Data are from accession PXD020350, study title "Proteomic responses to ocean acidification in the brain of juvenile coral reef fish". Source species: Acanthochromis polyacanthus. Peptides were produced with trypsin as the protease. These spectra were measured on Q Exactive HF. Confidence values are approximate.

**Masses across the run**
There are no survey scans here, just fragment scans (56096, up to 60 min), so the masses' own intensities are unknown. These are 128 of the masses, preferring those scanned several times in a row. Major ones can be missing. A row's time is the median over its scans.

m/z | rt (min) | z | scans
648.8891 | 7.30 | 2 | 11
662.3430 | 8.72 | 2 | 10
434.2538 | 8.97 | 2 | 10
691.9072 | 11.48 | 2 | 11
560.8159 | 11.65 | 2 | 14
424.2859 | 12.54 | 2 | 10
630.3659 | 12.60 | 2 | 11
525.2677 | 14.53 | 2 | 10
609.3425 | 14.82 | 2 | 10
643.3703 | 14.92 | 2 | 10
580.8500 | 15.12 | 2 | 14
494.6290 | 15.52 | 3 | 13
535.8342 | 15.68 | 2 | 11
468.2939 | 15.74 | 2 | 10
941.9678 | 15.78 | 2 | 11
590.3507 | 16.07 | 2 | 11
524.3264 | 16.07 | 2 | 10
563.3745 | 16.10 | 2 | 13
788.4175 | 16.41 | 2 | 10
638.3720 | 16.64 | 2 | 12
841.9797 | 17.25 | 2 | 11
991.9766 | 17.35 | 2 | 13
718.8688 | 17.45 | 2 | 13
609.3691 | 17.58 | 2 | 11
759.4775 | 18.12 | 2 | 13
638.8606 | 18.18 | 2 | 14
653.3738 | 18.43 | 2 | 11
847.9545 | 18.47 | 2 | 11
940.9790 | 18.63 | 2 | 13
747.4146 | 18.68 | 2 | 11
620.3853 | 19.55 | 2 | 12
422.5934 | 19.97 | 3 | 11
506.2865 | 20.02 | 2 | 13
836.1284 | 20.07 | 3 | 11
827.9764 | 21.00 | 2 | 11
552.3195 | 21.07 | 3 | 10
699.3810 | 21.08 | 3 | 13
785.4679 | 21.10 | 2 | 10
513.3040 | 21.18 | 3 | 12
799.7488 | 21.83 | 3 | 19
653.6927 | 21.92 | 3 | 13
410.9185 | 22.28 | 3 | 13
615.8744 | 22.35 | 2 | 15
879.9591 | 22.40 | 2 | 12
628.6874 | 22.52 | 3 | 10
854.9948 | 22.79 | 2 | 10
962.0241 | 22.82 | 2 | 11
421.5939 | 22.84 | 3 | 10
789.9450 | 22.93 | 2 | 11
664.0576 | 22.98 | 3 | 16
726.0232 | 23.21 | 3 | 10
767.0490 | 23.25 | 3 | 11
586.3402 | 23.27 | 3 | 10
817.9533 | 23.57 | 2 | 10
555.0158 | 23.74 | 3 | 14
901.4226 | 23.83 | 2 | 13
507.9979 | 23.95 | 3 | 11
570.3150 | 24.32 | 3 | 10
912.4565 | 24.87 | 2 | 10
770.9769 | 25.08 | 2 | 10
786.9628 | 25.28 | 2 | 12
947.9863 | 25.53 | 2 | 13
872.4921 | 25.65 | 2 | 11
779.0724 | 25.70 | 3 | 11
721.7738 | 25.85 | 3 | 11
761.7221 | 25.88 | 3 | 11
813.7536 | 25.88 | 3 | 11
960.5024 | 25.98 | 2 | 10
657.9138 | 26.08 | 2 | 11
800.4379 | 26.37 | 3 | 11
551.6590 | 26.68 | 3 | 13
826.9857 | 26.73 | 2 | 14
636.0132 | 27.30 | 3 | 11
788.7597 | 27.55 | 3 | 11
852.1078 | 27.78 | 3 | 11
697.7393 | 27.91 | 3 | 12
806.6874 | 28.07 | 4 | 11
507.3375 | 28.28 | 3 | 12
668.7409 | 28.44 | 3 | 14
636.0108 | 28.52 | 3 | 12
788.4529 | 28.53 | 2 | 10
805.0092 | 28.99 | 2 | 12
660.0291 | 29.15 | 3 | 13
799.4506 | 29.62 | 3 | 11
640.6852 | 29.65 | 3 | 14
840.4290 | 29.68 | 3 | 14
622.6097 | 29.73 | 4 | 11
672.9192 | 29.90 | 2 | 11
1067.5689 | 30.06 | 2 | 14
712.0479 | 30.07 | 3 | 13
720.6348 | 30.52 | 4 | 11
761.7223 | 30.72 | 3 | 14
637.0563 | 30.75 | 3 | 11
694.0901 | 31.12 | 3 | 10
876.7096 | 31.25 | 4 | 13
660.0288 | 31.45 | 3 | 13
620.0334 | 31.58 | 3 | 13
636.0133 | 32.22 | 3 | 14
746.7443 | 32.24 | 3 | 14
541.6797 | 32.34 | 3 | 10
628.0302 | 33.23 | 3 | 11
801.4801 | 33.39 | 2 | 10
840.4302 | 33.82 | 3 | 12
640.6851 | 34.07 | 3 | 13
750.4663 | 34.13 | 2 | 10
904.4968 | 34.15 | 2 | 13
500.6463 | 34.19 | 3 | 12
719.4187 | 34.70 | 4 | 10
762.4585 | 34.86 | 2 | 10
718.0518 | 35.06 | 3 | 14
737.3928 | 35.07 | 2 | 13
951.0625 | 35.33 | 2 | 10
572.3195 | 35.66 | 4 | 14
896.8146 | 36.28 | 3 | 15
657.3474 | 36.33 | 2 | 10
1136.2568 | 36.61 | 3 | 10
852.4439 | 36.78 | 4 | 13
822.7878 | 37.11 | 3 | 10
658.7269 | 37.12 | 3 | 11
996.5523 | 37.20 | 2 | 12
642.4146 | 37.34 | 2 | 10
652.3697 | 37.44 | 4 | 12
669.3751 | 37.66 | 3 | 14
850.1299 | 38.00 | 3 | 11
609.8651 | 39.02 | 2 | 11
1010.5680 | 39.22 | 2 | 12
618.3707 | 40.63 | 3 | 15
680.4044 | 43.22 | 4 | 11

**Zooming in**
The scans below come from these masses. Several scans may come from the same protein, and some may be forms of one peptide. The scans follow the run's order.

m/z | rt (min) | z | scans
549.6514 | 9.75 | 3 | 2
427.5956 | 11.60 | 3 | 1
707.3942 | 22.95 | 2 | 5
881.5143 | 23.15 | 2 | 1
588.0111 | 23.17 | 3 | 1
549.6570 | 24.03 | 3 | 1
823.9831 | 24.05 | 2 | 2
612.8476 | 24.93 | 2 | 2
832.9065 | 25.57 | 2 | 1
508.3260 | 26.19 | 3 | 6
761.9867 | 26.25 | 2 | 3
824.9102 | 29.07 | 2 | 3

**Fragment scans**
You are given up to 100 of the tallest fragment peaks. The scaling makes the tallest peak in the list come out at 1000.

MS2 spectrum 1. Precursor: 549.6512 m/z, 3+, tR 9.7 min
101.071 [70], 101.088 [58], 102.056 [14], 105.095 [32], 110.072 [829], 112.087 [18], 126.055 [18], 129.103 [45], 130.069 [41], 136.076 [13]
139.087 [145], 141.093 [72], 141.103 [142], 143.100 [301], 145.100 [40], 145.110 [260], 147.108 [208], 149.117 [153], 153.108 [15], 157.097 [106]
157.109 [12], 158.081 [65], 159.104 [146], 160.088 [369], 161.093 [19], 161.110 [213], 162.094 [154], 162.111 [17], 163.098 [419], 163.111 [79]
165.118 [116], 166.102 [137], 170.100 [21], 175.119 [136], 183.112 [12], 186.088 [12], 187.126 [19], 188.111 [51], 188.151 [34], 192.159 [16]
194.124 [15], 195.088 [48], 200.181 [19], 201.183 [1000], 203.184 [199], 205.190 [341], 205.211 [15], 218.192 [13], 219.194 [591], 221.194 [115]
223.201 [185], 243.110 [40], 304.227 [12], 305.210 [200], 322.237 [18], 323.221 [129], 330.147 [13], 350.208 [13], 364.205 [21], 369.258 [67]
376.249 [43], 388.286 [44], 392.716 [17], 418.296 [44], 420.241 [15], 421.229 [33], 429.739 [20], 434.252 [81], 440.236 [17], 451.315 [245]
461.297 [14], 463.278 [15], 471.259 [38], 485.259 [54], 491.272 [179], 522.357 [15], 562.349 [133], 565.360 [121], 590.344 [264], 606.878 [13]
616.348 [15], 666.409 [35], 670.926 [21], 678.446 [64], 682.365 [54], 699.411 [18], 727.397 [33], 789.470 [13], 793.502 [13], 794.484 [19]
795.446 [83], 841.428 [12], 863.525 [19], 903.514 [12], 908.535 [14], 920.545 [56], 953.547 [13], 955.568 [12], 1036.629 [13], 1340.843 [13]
Proposed peptides:
  (itraq8)-FLLSESGSAK(itraq8) | leaning
Protein: hexokinase (A0A3Q1FQF1), if the peptide is right
Interpreted peaks: 102.056 = immonium E; 305.210 = intact tag; 451.315 = y1; 485.259 = y7 2+; 522.357 = y2; 565.360 = b2; 666.409 = y4; 678.446 = b3

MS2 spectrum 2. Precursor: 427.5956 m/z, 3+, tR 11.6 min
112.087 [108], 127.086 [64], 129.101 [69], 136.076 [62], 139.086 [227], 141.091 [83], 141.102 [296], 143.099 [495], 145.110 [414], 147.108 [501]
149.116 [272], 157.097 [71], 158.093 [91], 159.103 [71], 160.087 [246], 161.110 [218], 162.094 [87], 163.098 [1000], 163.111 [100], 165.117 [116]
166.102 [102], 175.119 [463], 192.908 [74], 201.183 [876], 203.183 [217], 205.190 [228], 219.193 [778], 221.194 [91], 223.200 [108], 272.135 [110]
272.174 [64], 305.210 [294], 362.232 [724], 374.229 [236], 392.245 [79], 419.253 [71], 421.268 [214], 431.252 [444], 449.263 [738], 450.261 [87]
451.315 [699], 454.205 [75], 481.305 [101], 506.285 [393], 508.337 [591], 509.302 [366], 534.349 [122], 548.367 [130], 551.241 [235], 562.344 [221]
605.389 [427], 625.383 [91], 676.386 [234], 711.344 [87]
Proposed peptides:
  (itraq8)-GSINPGK(itraq8) | leaning
  (itraq8)-GSLNPGK(itraq8) | doubtful
The I/L forms fit the peaks equally well.
Protein: hexokinase (A0A3Q1FQF1)
Interpreted peaks under the best match: 305.210 = intact tag; 362.232 = b1; 421.268 = a2; 431.252 = b2-H2O; 449.263 = b2; 451.315 = y1; 508.337 = y2; 534.349 = a3; 562.344 = b3; 605.389 = y3; 676.386 = b4

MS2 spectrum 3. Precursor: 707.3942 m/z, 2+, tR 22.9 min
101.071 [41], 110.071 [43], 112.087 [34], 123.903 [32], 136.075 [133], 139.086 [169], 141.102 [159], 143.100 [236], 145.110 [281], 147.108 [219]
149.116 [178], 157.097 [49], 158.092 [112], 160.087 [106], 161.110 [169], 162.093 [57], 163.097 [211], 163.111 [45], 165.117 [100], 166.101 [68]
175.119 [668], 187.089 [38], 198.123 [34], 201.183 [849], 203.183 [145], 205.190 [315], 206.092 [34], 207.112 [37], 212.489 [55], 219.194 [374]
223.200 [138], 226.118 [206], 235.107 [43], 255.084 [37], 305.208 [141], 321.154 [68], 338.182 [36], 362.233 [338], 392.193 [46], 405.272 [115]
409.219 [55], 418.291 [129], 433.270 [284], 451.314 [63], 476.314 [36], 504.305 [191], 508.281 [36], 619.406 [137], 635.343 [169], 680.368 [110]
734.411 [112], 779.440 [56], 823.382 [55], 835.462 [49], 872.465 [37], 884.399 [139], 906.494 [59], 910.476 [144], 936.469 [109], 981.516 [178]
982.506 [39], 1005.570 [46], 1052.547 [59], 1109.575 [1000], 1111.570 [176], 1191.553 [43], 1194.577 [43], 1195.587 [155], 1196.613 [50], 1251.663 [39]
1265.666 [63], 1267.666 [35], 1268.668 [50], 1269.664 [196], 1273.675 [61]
Proposed peptides:
  (itraq8)-GAAMVTAVAYR | confident
Protein: hexokinase (A0A3Q1FQF1)
Interpreted peaks: 112.087 = immonium R-NH3; 136.075 = immonium Y; 158.092 = y1-NH3; 175.119 = y1; 321.154 = y2-NH3; 338.182 = y2; 362.233 = b1; 392.193 = y3-NH3; 405.272 = a2; 409.219 = y3; 433.270 = b2; 476.314 = a3; 504.305 = b3; 508.281 = y4; 635.343 = b4; 680.368 = y6; 734.411 = b5; 779.440 = y7; 835.462 = b6; 906.494 = b7; 910.476 = y8; 981.516 = y9; 1005.570 = b8; 1052.547 = y10

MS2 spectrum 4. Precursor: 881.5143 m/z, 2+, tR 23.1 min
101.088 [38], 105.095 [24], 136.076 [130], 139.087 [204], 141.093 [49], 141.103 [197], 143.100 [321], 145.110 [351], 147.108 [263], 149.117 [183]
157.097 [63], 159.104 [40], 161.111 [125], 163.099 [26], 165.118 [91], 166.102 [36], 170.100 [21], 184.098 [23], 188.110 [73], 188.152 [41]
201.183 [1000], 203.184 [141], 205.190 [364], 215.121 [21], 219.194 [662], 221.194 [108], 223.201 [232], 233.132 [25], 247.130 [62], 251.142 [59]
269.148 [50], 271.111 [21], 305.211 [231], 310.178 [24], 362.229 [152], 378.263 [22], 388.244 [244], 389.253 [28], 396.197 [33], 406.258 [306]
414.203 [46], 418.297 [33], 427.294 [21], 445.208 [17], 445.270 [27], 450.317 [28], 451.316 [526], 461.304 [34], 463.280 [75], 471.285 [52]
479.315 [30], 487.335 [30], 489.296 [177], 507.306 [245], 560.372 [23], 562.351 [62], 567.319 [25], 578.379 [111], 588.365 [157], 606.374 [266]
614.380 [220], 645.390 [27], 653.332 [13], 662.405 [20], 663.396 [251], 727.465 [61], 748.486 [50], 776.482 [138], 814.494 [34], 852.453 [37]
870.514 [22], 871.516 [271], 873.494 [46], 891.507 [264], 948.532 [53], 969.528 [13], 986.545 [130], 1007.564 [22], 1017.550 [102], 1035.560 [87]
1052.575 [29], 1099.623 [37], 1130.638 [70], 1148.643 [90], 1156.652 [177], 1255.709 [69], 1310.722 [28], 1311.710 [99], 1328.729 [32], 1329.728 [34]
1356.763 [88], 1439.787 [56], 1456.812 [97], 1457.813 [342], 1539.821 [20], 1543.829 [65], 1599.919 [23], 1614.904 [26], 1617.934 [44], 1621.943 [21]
Proposed peptides:
  (itraq8)-TTVGIDGSLYK(itraq8) | confident
Protein: hexokinase (A0A3Q1FQF1)
Interpreted peaks: 136.076 = immonium Y; 305.211 = intact tag; 378.263 = a1; 406.258 = b1; 451.316 = y1; 479.315 = a2; 489.296 = b2-H2O; 507.306 = b2; 578.379 = a3; 588.365 = b3-H2O; 606.374 = b3; 614.380 = y2; 645.390 = b4-H2O; 663.396 = b4; 727.465 = y3; 748.486 = a5; 776.482 = b5; 814.494 = y4; 871.516 = y5; 873.494 = b6-H2O; 891.507 = b6; 948.532 = b7; 969.528 = y6-NH3; 986.545 = y6; 1007.564 = a8; 1017.550 = b8-H2O; 1035.560 = b8; 1099.623 = y7; 1130.638 = b9-H2O; 1148.643 = b9; 1156.652 = y8; 1255.709 = y9; 1311.710 = b10; 1356.763 = y10

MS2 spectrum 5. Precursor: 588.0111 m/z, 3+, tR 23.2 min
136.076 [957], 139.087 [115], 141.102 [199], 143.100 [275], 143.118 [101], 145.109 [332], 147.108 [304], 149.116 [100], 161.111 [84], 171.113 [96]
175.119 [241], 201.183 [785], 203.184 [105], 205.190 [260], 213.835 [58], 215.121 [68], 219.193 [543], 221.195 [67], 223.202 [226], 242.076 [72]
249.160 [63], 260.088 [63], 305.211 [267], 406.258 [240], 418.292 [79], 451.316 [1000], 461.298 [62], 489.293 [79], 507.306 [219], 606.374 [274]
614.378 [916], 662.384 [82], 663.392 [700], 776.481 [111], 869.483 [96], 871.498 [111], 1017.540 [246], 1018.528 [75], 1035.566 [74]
The same neutral mass as scan 4, at another charge and at about the same time. Shared peaks include that scan's b1, b2, b3, b4, b5, b8, y1 and y2.
Proposed peptides:
  (itraq8)-TTVGIDGSLYK(itraq8) | confident
Protein: hexokinase (A0A3Q1FQF1)
Interpreted peaks: 136.076 = immonium Y; 143.118 = GI-CO internal; 171.113 = GI internal; 242.076 = DGS-H2O internal; 260.088 = DGS internal; 305.211 = intact tag; 406.258 = b1; 451.316 = y1; 489.293 = b2-H2O; 507.306 = b2; 606.374 = b3; 614.378 = y2; 663.392 = b4; 776.481 = b5; 1017.540 = b8-H2O; 1035.566 = b8

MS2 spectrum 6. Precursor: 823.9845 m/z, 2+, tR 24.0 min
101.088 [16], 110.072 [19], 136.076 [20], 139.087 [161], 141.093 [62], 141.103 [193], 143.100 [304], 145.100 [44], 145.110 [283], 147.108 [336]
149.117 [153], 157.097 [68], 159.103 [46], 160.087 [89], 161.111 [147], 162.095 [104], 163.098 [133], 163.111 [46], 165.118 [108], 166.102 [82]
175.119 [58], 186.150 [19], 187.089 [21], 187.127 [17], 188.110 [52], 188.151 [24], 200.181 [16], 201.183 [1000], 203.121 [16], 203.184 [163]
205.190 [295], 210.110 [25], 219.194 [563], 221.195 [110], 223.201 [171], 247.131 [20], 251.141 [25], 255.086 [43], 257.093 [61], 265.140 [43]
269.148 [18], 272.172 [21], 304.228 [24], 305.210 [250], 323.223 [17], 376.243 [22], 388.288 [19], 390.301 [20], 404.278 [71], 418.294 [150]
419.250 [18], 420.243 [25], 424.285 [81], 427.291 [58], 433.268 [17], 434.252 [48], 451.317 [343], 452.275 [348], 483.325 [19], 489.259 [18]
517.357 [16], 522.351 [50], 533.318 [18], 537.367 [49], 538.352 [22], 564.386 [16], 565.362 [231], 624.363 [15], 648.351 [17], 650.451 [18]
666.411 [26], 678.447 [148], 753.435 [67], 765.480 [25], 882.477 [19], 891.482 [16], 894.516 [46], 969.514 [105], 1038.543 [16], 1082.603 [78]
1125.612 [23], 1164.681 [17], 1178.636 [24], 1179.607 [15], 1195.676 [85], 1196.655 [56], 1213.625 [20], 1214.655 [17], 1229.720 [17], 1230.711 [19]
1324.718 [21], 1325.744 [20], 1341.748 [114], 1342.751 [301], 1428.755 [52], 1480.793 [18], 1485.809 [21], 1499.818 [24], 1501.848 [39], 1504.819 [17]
Proposed peptides:
  (itraq8)-FLLSESGSAK(itraq8) | confident
Protein: hexokinase (A0A3Q1FQF1)
Interpreted peaks: 305.210 = intact tag; 424.285 = a1; 451.317 = y1; 452.275 = b1; 522.351 = y2; 537.367 = a2; 565.362 = b2; 650.451 = a3; 666.411 = y4; 678.447 = b3; 753.435 = y5; 765.480 = b4; 882.477 = y6; 894.516 = b5; 969.514 = y7; 1082.603 = y8; 1125.612 = b8; 1178.636 = b9-H2O; 1195.676 = y9; 1196.655 = b9

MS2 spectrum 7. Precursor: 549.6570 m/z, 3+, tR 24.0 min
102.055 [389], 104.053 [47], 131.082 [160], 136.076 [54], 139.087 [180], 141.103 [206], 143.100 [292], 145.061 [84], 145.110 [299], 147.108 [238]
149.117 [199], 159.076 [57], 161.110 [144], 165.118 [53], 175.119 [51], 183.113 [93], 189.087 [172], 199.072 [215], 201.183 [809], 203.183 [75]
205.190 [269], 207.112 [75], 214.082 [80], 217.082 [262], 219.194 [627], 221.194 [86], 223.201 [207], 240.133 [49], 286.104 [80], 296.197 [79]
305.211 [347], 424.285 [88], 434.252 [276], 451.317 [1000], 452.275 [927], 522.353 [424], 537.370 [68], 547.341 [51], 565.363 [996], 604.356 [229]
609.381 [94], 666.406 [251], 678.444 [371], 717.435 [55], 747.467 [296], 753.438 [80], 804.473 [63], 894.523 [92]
The same neutral mass as scan 6, in a different charge state and at about the same time. Recurring here: that scan's b1, b2, b3, b5, y1, y2, y4 and y5.
Proposed peptides:
  (itraq8)-FLLSESGSAK(itraq8) | confident
Protein: hexokinase (A0A3Q1FQF1)
Interpreted peaks: 102.055 = immonium E; 131.082 = SA-CO internal; 145.061 = SG internal; 159.076 = SA internal; 189.087 = SE-CO internal; 199.072 = SE-H2O internal; 217.082 = SE internal; 305.211 = intact tag; 424.285 = a1; 451.317 = y1; 452.275 = b1; 522.353 = y2; 537.370 = a2; 565.363 = b2; 609.381 = y3; 666.406 = y4; 678.444 = b3; 747.467 = b4-H2O; 753.438 = y5; 894.523 = b5

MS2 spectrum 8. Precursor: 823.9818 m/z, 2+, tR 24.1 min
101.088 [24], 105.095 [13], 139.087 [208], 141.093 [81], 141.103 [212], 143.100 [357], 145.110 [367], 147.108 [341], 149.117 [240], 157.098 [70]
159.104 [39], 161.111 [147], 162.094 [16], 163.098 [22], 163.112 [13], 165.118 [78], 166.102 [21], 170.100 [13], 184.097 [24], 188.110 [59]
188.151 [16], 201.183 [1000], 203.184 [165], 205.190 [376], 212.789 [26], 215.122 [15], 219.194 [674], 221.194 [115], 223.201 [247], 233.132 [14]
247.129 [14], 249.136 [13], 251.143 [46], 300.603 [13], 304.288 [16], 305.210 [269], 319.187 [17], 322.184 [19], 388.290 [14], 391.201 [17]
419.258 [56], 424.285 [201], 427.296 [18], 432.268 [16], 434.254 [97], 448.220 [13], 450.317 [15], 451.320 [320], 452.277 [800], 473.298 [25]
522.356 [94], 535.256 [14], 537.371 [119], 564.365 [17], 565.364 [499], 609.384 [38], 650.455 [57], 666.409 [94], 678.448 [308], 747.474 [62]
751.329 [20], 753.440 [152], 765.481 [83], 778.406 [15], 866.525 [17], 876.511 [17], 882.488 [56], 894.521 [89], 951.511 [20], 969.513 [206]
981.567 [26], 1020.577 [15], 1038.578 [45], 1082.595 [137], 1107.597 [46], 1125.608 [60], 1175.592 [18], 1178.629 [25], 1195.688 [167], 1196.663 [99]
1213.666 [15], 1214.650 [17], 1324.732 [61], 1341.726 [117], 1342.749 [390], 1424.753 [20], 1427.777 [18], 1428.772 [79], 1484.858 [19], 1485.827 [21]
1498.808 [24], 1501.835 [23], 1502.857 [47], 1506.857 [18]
The same neutral mass as scan 7, at another charge and at about the same time. Shared peaks include that scan's b2, b3, b5, y1, y2, y3, y4 and y5.
Proposed peptides:
  (itraq8)-FLLSESGSAK(itraq8) | confident
Protein: hexokinase (A0A3Q1FQF1)
Interpreted peaks: 305.210 = intact tag; 424.285 = a1; 451.320 = y1; 452.277 = b1; 522.356 = y2; 537.371 = a2; 565.364 = b2; 609.384 = y3; 650.455 = a3; 666.409 = y4; 678.448 = b3; 747.474 = b4-H2O; 753.440 = y5; 765.481 = b4; 866.525 = a5; 876.511 = b5-H2O; 882.488 = y6; 894.521 = b5; 951.511 = y7-H2O; 969.513 = y7; 981.567 = b6; 1020.577 = b7-H2O; 1038.578 = b7; 1082.595 = y8; 1107.597 = b8-H2O; 1125.608 = b8; 1178.629 = b9-H2O; 1195.688 = y9; 1196.663 = b9

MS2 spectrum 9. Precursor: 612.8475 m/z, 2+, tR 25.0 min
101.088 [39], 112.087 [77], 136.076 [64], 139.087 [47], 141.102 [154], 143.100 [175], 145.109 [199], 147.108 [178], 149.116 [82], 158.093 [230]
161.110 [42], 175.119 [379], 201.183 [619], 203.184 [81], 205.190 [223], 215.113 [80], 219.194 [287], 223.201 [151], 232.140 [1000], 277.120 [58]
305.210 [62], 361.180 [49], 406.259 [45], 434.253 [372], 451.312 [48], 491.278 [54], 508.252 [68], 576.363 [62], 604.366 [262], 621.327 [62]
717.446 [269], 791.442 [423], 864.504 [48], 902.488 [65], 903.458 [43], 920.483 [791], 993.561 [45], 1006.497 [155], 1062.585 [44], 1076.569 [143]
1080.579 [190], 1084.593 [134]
Proposed peptides:
  (itraq8)-EGLLFEGR | confident
Protein: hexokinase (A0A3Q1FQF1)
Interpreted peaks: 112.087 = immonium R-NH3; 158.093 = y1-NH3; 175.119 = y1; 215.113 = y2-NH3; 232.140 = y2; 277.120 = FE internal; 361.180 = y3; 406.259 = a1; 434.253 = b1; 491.278 = b2; 508.252 = y4; 576.363 = a3; 604.366 = b3; 621.327 = y5; 717.446 = b4; 791.442 = y7; 864.504 = b5; 993.561 = b6

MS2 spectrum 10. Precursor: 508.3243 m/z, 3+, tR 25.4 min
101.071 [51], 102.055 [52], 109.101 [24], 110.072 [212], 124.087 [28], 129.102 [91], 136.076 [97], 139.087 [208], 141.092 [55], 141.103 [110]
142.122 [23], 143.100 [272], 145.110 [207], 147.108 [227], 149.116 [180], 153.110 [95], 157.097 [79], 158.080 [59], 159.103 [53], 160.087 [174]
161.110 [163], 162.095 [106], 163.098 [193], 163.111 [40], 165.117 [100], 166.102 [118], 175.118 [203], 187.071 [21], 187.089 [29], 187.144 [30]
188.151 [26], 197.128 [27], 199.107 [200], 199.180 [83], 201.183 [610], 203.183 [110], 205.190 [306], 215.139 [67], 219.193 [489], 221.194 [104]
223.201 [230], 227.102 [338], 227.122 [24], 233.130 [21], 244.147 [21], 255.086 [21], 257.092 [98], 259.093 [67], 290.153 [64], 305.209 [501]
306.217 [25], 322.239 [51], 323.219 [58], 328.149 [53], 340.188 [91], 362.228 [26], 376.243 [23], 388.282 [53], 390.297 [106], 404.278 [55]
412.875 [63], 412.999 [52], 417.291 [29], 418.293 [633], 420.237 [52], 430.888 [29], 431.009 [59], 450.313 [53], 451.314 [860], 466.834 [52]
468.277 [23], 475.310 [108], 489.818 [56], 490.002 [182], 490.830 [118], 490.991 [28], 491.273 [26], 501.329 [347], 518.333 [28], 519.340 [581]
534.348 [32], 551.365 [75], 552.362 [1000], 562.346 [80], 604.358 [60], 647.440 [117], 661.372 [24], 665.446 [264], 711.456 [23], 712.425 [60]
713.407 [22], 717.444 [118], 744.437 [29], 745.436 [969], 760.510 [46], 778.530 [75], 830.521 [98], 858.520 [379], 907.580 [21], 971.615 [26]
Proposed peptides:
  (itraq8)-ITPELLTK(itraq8) | confident
Protein: hexokinase (A0A3Q1FQF1)
Interpreted peaks: 102.055 = immonium E; 305.209 = intact tag; 328.149 = TPE internal; 340.188 = PEL internal; 390.297 = a1; 418.293 = b1; 451.314 = y1; 501.329 = b2-H2O; 519.340 = b2; 534.348 = y2-H2O; 552.362 = y2; 647.440 = y3-H2O; 665.446 = y3; 717.444 = a4; 745.436 = b4; 760.510 = y4-H2O; 778.530 = y4; 830.521 = a5; 858.520 = b5; 907.580 = y5

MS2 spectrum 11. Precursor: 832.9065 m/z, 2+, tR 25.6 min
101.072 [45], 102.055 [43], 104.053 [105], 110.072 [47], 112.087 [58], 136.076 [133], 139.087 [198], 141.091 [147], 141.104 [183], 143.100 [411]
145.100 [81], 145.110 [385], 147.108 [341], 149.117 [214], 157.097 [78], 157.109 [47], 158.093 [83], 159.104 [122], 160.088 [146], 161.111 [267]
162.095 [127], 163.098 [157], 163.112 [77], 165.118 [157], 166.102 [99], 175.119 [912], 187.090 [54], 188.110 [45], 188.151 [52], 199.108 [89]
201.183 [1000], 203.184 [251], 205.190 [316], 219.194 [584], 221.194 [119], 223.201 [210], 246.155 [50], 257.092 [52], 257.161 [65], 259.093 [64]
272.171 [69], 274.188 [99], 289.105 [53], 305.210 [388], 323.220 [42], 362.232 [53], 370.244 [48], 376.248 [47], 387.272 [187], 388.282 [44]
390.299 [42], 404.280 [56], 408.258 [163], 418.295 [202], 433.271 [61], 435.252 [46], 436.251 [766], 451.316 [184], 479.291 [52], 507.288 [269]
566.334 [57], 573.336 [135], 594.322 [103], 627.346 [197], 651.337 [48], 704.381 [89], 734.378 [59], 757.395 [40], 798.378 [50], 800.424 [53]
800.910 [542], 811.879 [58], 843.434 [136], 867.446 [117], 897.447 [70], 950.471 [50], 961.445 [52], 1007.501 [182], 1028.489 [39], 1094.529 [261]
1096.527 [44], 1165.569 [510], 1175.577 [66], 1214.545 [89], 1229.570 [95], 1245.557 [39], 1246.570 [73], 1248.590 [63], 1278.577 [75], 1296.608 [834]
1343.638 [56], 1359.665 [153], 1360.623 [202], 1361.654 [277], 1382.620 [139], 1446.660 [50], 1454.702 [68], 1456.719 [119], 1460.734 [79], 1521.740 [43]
Proposed peptides:
  (itraq8)-MASGM(ox)YMGELVR | confident
Protein: hexokinase (A0A3Q1FQF1)
Interpreted peaks: 102.055 = immonium E; 104.053 = immonium M; 112.087 = immonium R-NH3; 136.076 = immonium Y; 157.109 = y1-H2O; 158.093 = y1-NH3; 175.119 = y1; 257.161 = y2-NH3; 274.188 = y2; 305.210 = intact tag; 370.244 = y3-NH3; 387.272 = y3; 408.258 = a1; 436.251 = b1; 479.291 = a2; 507.288 = b2; 566.334 = a3; 573.336 = y5; 594.322 = b3; 651.337 = b4; 704.381 = y6; 734.378 = b5-CH4SO; 798.378 = b5; 800.910 = precursor-CH4SO 2+; 867.446 = y7; 897.447 = b6-CH4SO; 950.471 = y8-CH4SO; 961.445 = b6; 1007.501 = y9-CH4SO; 1028.489 = b7-CH4SO; 1094.529 = y10-CH4SO; 1165.569 = y11-CH4SO; 1214.545 = b9-CH4SO; 1229.570 = y11

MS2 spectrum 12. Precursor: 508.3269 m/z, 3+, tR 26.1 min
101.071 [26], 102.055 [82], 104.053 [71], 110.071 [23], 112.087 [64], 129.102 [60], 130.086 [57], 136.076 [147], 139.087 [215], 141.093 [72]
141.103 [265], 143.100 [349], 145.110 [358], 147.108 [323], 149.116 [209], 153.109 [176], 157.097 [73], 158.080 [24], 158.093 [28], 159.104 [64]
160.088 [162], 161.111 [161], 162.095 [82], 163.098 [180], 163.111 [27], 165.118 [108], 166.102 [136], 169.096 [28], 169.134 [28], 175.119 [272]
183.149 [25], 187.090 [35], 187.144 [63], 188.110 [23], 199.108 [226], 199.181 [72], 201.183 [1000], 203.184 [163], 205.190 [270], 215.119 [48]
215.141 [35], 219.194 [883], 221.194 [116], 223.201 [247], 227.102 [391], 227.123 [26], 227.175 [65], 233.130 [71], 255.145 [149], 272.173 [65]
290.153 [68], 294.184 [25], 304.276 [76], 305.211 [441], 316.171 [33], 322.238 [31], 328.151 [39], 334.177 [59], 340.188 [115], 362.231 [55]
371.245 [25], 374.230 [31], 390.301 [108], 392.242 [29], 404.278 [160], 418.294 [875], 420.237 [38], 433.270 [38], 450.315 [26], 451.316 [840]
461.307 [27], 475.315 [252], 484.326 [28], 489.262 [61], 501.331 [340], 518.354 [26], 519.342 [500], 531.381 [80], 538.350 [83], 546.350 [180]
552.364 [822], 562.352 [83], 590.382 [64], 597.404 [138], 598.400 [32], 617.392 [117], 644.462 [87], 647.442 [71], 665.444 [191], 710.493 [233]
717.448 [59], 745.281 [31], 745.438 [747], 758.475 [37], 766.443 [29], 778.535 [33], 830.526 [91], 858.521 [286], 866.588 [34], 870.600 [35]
Same precursor as scan 10. Recurring here: scan 10's b1, b2, b4, b5, y1, y2, y3 and y4.
Proposed peptides:
  (itraq8)-ITPELLTK(itraq8) | confident
Protein: hexokinase (A0A3Q1FQF1)
Interpreted peaks: 102.055 = immonium E; 305.211 = intact tag; 328.151 = TPE internal; 340.188 = PEL internal; 390.301 = a1; 418.294 = b1; 451.316 = y1; 501.331 = b2-H2O; 519.342 = b2; 552.364 = y2; 647.442 = y3-H2O; 665.444 = y3; 745.438 = b4; 778.535 = y4; 830.526 = a5; 858.521 = b5

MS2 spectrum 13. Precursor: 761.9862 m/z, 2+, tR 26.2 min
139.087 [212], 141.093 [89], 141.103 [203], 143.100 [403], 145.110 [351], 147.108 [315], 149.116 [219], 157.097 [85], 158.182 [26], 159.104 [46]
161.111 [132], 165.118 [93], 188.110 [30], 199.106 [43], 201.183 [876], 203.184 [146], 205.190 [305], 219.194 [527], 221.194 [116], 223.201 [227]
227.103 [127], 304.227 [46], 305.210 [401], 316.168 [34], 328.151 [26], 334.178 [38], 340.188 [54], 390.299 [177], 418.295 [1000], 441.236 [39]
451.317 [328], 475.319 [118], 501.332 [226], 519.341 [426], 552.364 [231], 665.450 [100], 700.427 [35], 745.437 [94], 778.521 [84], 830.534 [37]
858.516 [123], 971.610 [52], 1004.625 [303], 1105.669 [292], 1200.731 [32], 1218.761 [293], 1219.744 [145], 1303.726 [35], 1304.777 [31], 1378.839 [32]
The same neutral mass as scan 12, at another charge and at about the same time. The peaks in common include scan 12's b1, b2, b4, b5, y1, y2, y3 and y4.
Proposed peptides:
  (itraq8)-ITPELLTK(itraq8) | confident
Protein: hexokinase (A0A3Q1FQF1)
Interpreted peaks: 305.210 = intact tag; 328.151 = TPE internal; 390.299 = a1; 418.295 = b1; 441.236 = TPEL internal; 451.317 = y1; 501.332 = b2-H2O; 519.341 = b2; 552.364 = y2; 665.450 = y3; 745.437 = b4; 778.521 = y4; 858.516 = b5; 971.610 = b6; 1004.625 = y6; 1105.669 = y7

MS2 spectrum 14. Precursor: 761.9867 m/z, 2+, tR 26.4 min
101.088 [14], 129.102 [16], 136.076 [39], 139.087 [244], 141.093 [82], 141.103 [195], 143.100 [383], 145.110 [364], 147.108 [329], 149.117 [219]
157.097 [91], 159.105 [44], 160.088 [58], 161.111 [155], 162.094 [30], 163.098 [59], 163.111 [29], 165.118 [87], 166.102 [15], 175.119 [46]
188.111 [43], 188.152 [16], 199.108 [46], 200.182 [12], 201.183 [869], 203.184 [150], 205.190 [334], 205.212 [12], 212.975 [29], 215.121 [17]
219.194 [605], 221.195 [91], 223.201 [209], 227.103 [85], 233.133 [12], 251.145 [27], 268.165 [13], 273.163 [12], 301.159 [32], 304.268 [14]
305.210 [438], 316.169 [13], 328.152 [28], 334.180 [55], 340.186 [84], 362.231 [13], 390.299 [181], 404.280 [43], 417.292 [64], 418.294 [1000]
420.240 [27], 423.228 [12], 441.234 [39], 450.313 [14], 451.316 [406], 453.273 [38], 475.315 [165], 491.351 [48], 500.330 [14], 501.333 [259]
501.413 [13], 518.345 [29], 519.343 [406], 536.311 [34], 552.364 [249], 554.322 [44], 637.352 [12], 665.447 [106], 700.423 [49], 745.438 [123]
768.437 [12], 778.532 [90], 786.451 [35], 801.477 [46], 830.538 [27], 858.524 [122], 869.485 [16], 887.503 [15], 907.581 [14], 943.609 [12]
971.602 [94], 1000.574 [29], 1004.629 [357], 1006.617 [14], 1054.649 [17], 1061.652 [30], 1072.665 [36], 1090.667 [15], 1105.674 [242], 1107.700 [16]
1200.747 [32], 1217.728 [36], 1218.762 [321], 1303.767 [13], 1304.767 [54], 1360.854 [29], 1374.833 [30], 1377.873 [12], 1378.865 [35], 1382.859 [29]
The same neutral mass as scan 12, in a different charge state and at about the same time. Shared peaks include scan 12's b1, b2, b4, b5, y1, y2, y3 and y4.
Proposed peptides:
  (itraq8)-ITPELLTK(itraq8) | confident
Protein: hexokinase (A0A3Q1FQF1)
Interpreted peaks: 305.210 = intact tag; 340.186 = PEL internal; 390.299 = a1; 418.294 = b1; 441.234 = TPEL internal; 451.316 = y1; 491.351 = a2; 501.333 = b2-H2O; 519.343 = b2; 552.364 = y2; 665.447 = y3; 745.438 = b4; 778.532 = y4; 858.524 = b5; 907.581 = y5; 943.609 = a6; 971.602 = b6; 1004.629 = y6; 1054.649 = b7-H2O; 1072.665 = b7; 1105.674 = y7

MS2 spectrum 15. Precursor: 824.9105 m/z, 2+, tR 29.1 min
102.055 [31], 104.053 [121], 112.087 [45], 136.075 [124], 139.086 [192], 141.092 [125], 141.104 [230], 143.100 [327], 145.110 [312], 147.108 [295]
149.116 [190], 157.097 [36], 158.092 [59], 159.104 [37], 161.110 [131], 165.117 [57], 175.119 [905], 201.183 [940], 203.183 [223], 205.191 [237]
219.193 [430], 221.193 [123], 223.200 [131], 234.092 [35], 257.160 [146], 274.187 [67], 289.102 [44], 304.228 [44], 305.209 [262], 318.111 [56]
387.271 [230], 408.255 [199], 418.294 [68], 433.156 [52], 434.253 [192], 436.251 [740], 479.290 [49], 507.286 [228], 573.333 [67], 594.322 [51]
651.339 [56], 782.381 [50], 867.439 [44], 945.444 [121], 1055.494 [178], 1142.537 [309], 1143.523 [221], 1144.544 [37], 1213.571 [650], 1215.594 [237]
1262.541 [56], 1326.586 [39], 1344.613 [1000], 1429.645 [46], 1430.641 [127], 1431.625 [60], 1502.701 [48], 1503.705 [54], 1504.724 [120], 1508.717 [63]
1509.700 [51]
Against scan 11, this peptide measures about 15.99 Da lighter. The peaks in common include scan 11's b2, b3, b4, y1, y2, y3, y5 and y7. Shifted by that mass: scan 11's b5 to 782.381, b6 to 945.444, y11 to 1213.571.
Proposed peptides:
  (itraq8)-MASGMYMGELVR | confident
Protein: hexokinase (A0A3Q1FQF1)
Interpreted peaks: 102.055 = immonium E; 104.053 = immonium M; 112.087 = immonium R-NH3; 136.075 = immonium Y; 158.092 = y1-NH3; 175.119 = y1; 257.160 = y2-NH3; 274.187 = y2; 305.209 = intact tag; 318.111 = MGE internal; 387.271 = y3; 408.255 = a1; 436.251 = b1; 479.290 = a2; 507.286 = b2; 573.333 = y5; 594.322 = b3; 651.339 = b4; 782.381 = b5; 867.439 = y7; 945.444 = b6; 1055.494 = y9; 1142.537 = y10; 1213.571 = y11; 1262.541 = b9

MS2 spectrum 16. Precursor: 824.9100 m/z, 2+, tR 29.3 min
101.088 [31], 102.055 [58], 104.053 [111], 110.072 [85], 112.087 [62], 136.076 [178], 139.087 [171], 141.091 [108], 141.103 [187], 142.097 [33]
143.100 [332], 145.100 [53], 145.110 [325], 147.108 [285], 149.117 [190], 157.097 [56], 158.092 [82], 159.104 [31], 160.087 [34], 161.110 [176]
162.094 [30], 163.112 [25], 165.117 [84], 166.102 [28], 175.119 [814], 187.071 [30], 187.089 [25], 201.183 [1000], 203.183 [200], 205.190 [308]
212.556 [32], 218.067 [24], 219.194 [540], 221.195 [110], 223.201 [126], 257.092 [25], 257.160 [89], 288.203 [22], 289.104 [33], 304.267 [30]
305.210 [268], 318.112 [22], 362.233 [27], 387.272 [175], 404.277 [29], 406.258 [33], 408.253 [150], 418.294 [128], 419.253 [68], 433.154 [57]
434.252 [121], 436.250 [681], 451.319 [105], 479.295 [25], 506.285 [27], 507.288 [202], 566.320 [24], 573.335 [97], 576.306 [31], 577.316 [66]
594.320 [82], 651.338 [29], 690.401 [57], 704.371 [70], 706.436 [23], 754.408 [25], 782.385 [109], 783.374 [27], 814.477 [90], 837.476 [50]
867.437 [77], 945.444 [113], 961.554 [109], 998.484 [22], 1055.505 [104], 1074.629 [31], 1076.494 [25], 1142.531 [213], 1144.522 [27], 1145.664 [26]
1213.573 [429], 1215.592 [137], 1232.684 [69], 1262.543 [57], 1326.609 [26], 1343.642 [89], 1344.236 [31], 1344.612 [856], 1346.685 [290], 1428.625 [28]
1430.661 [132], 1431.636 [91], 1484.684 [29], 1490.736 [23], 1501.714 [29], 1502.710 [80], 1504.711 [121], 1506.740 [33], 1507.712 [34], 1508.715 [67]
Same precursor as scan 15 and at about the same time. Shared peaks include that scan's b9, y1, y3, y5, y7, y9, y10 and y11.
Proposed peptides:
  (itraq8)-MASGMYMGELVR | confident
Protein: hexokinase (A0A3Q1FQF1)
Interpreted peaks: 102.055 = immonium E; 104.053 = immonium M; 112.087 = immonium R-NH3; 136.076 = immonium Y; 158.092 = y1-NH3; 175.119 = y1; 257.160 = y2-NH3; 305.210 = intact tag; 318.112 = MGE internal; 387.272 = y3; 408.253 = a1; 436.250 = b1; 479.295 = a2; 507.288 = b2; 566.320 = a3; 573.335 = y5; 576.306 = b3-H2O; 594.320 = b3; 651.338 = b4; 704.371 = y6; 782.385 = b5; 867.437 = y7; 945.444 = b6; 998.484 = y8; 1055.505 = y9; 1076.494 = b7; 1142.531 = y10; 1213.573 = y11; 1262.543 = b9

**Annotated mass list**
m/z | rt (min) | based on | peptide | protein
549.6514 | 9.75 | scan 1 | (itraq8)-FLLSESGSAK(itraq8) (uncertain) | hexokinase (A0A3Q1FQF1), if the peptide is right
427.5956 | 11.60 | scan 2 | (itraq8)-GSINPGK(itraq8) (I or L uncertain) | hexokinase (A0A3Q1FQF1)
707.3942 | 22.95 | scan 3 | (itraq8)-GAAMVTAVAYR | hexokinase (A0A3Q1FQF1)
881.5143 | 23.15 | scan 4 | (itraq8)-TTVGIDGSLYK(itraq8) | hexokinase (A0A3Q1FQF1)
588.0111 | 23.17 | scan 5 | (itraq8)-TTVGIDGSLYK(itraq8) | hexokinase (A0A3Q1FQF1)
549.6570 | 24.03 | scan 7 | (itraq8)-FLLSESGSAK(itraq8) | hexokinase (A0A3Q1FQF1)
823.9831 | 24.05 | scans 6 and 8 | (itraq8)-FLLSESGSAK(itraq8) | hexokinase (A0A3Q1FQF1)
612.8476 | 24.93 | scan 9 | (itraq8)-EGLLFEGR | hexokinase (A0A3Q1FQF1)
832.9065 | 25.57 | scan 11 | (itraq8)-MASGM(ox)YMGELVR | hexokinase (A0A3Q1FQF1)
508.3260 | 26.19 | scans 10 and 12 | (itraq8)-ITPELLTK(itraq8) | hexokinase (A0A3Q1FQF1)
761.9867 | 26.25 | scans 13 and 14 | (itraq8)-ITPELLTK(itraq8) | hexokinase (A0A3Q1FQF1)
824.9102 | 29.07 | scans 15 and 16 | (itraq8)-MASGMYMGELVR | hexokinase (A0A3Q1FQF1)

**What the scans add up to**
- Scans 2, 3, 4, 5, 6, 7, 8, 9, 10, 11, 12, 13, 14, 15 and 16: 7 peptides of hexokinase (A0A3Q1FQF1). These scans cover residues 284-290, 296-307, 316-331, 408-418 and 442-462 of its 919 residues. Scan 1 may belong here too.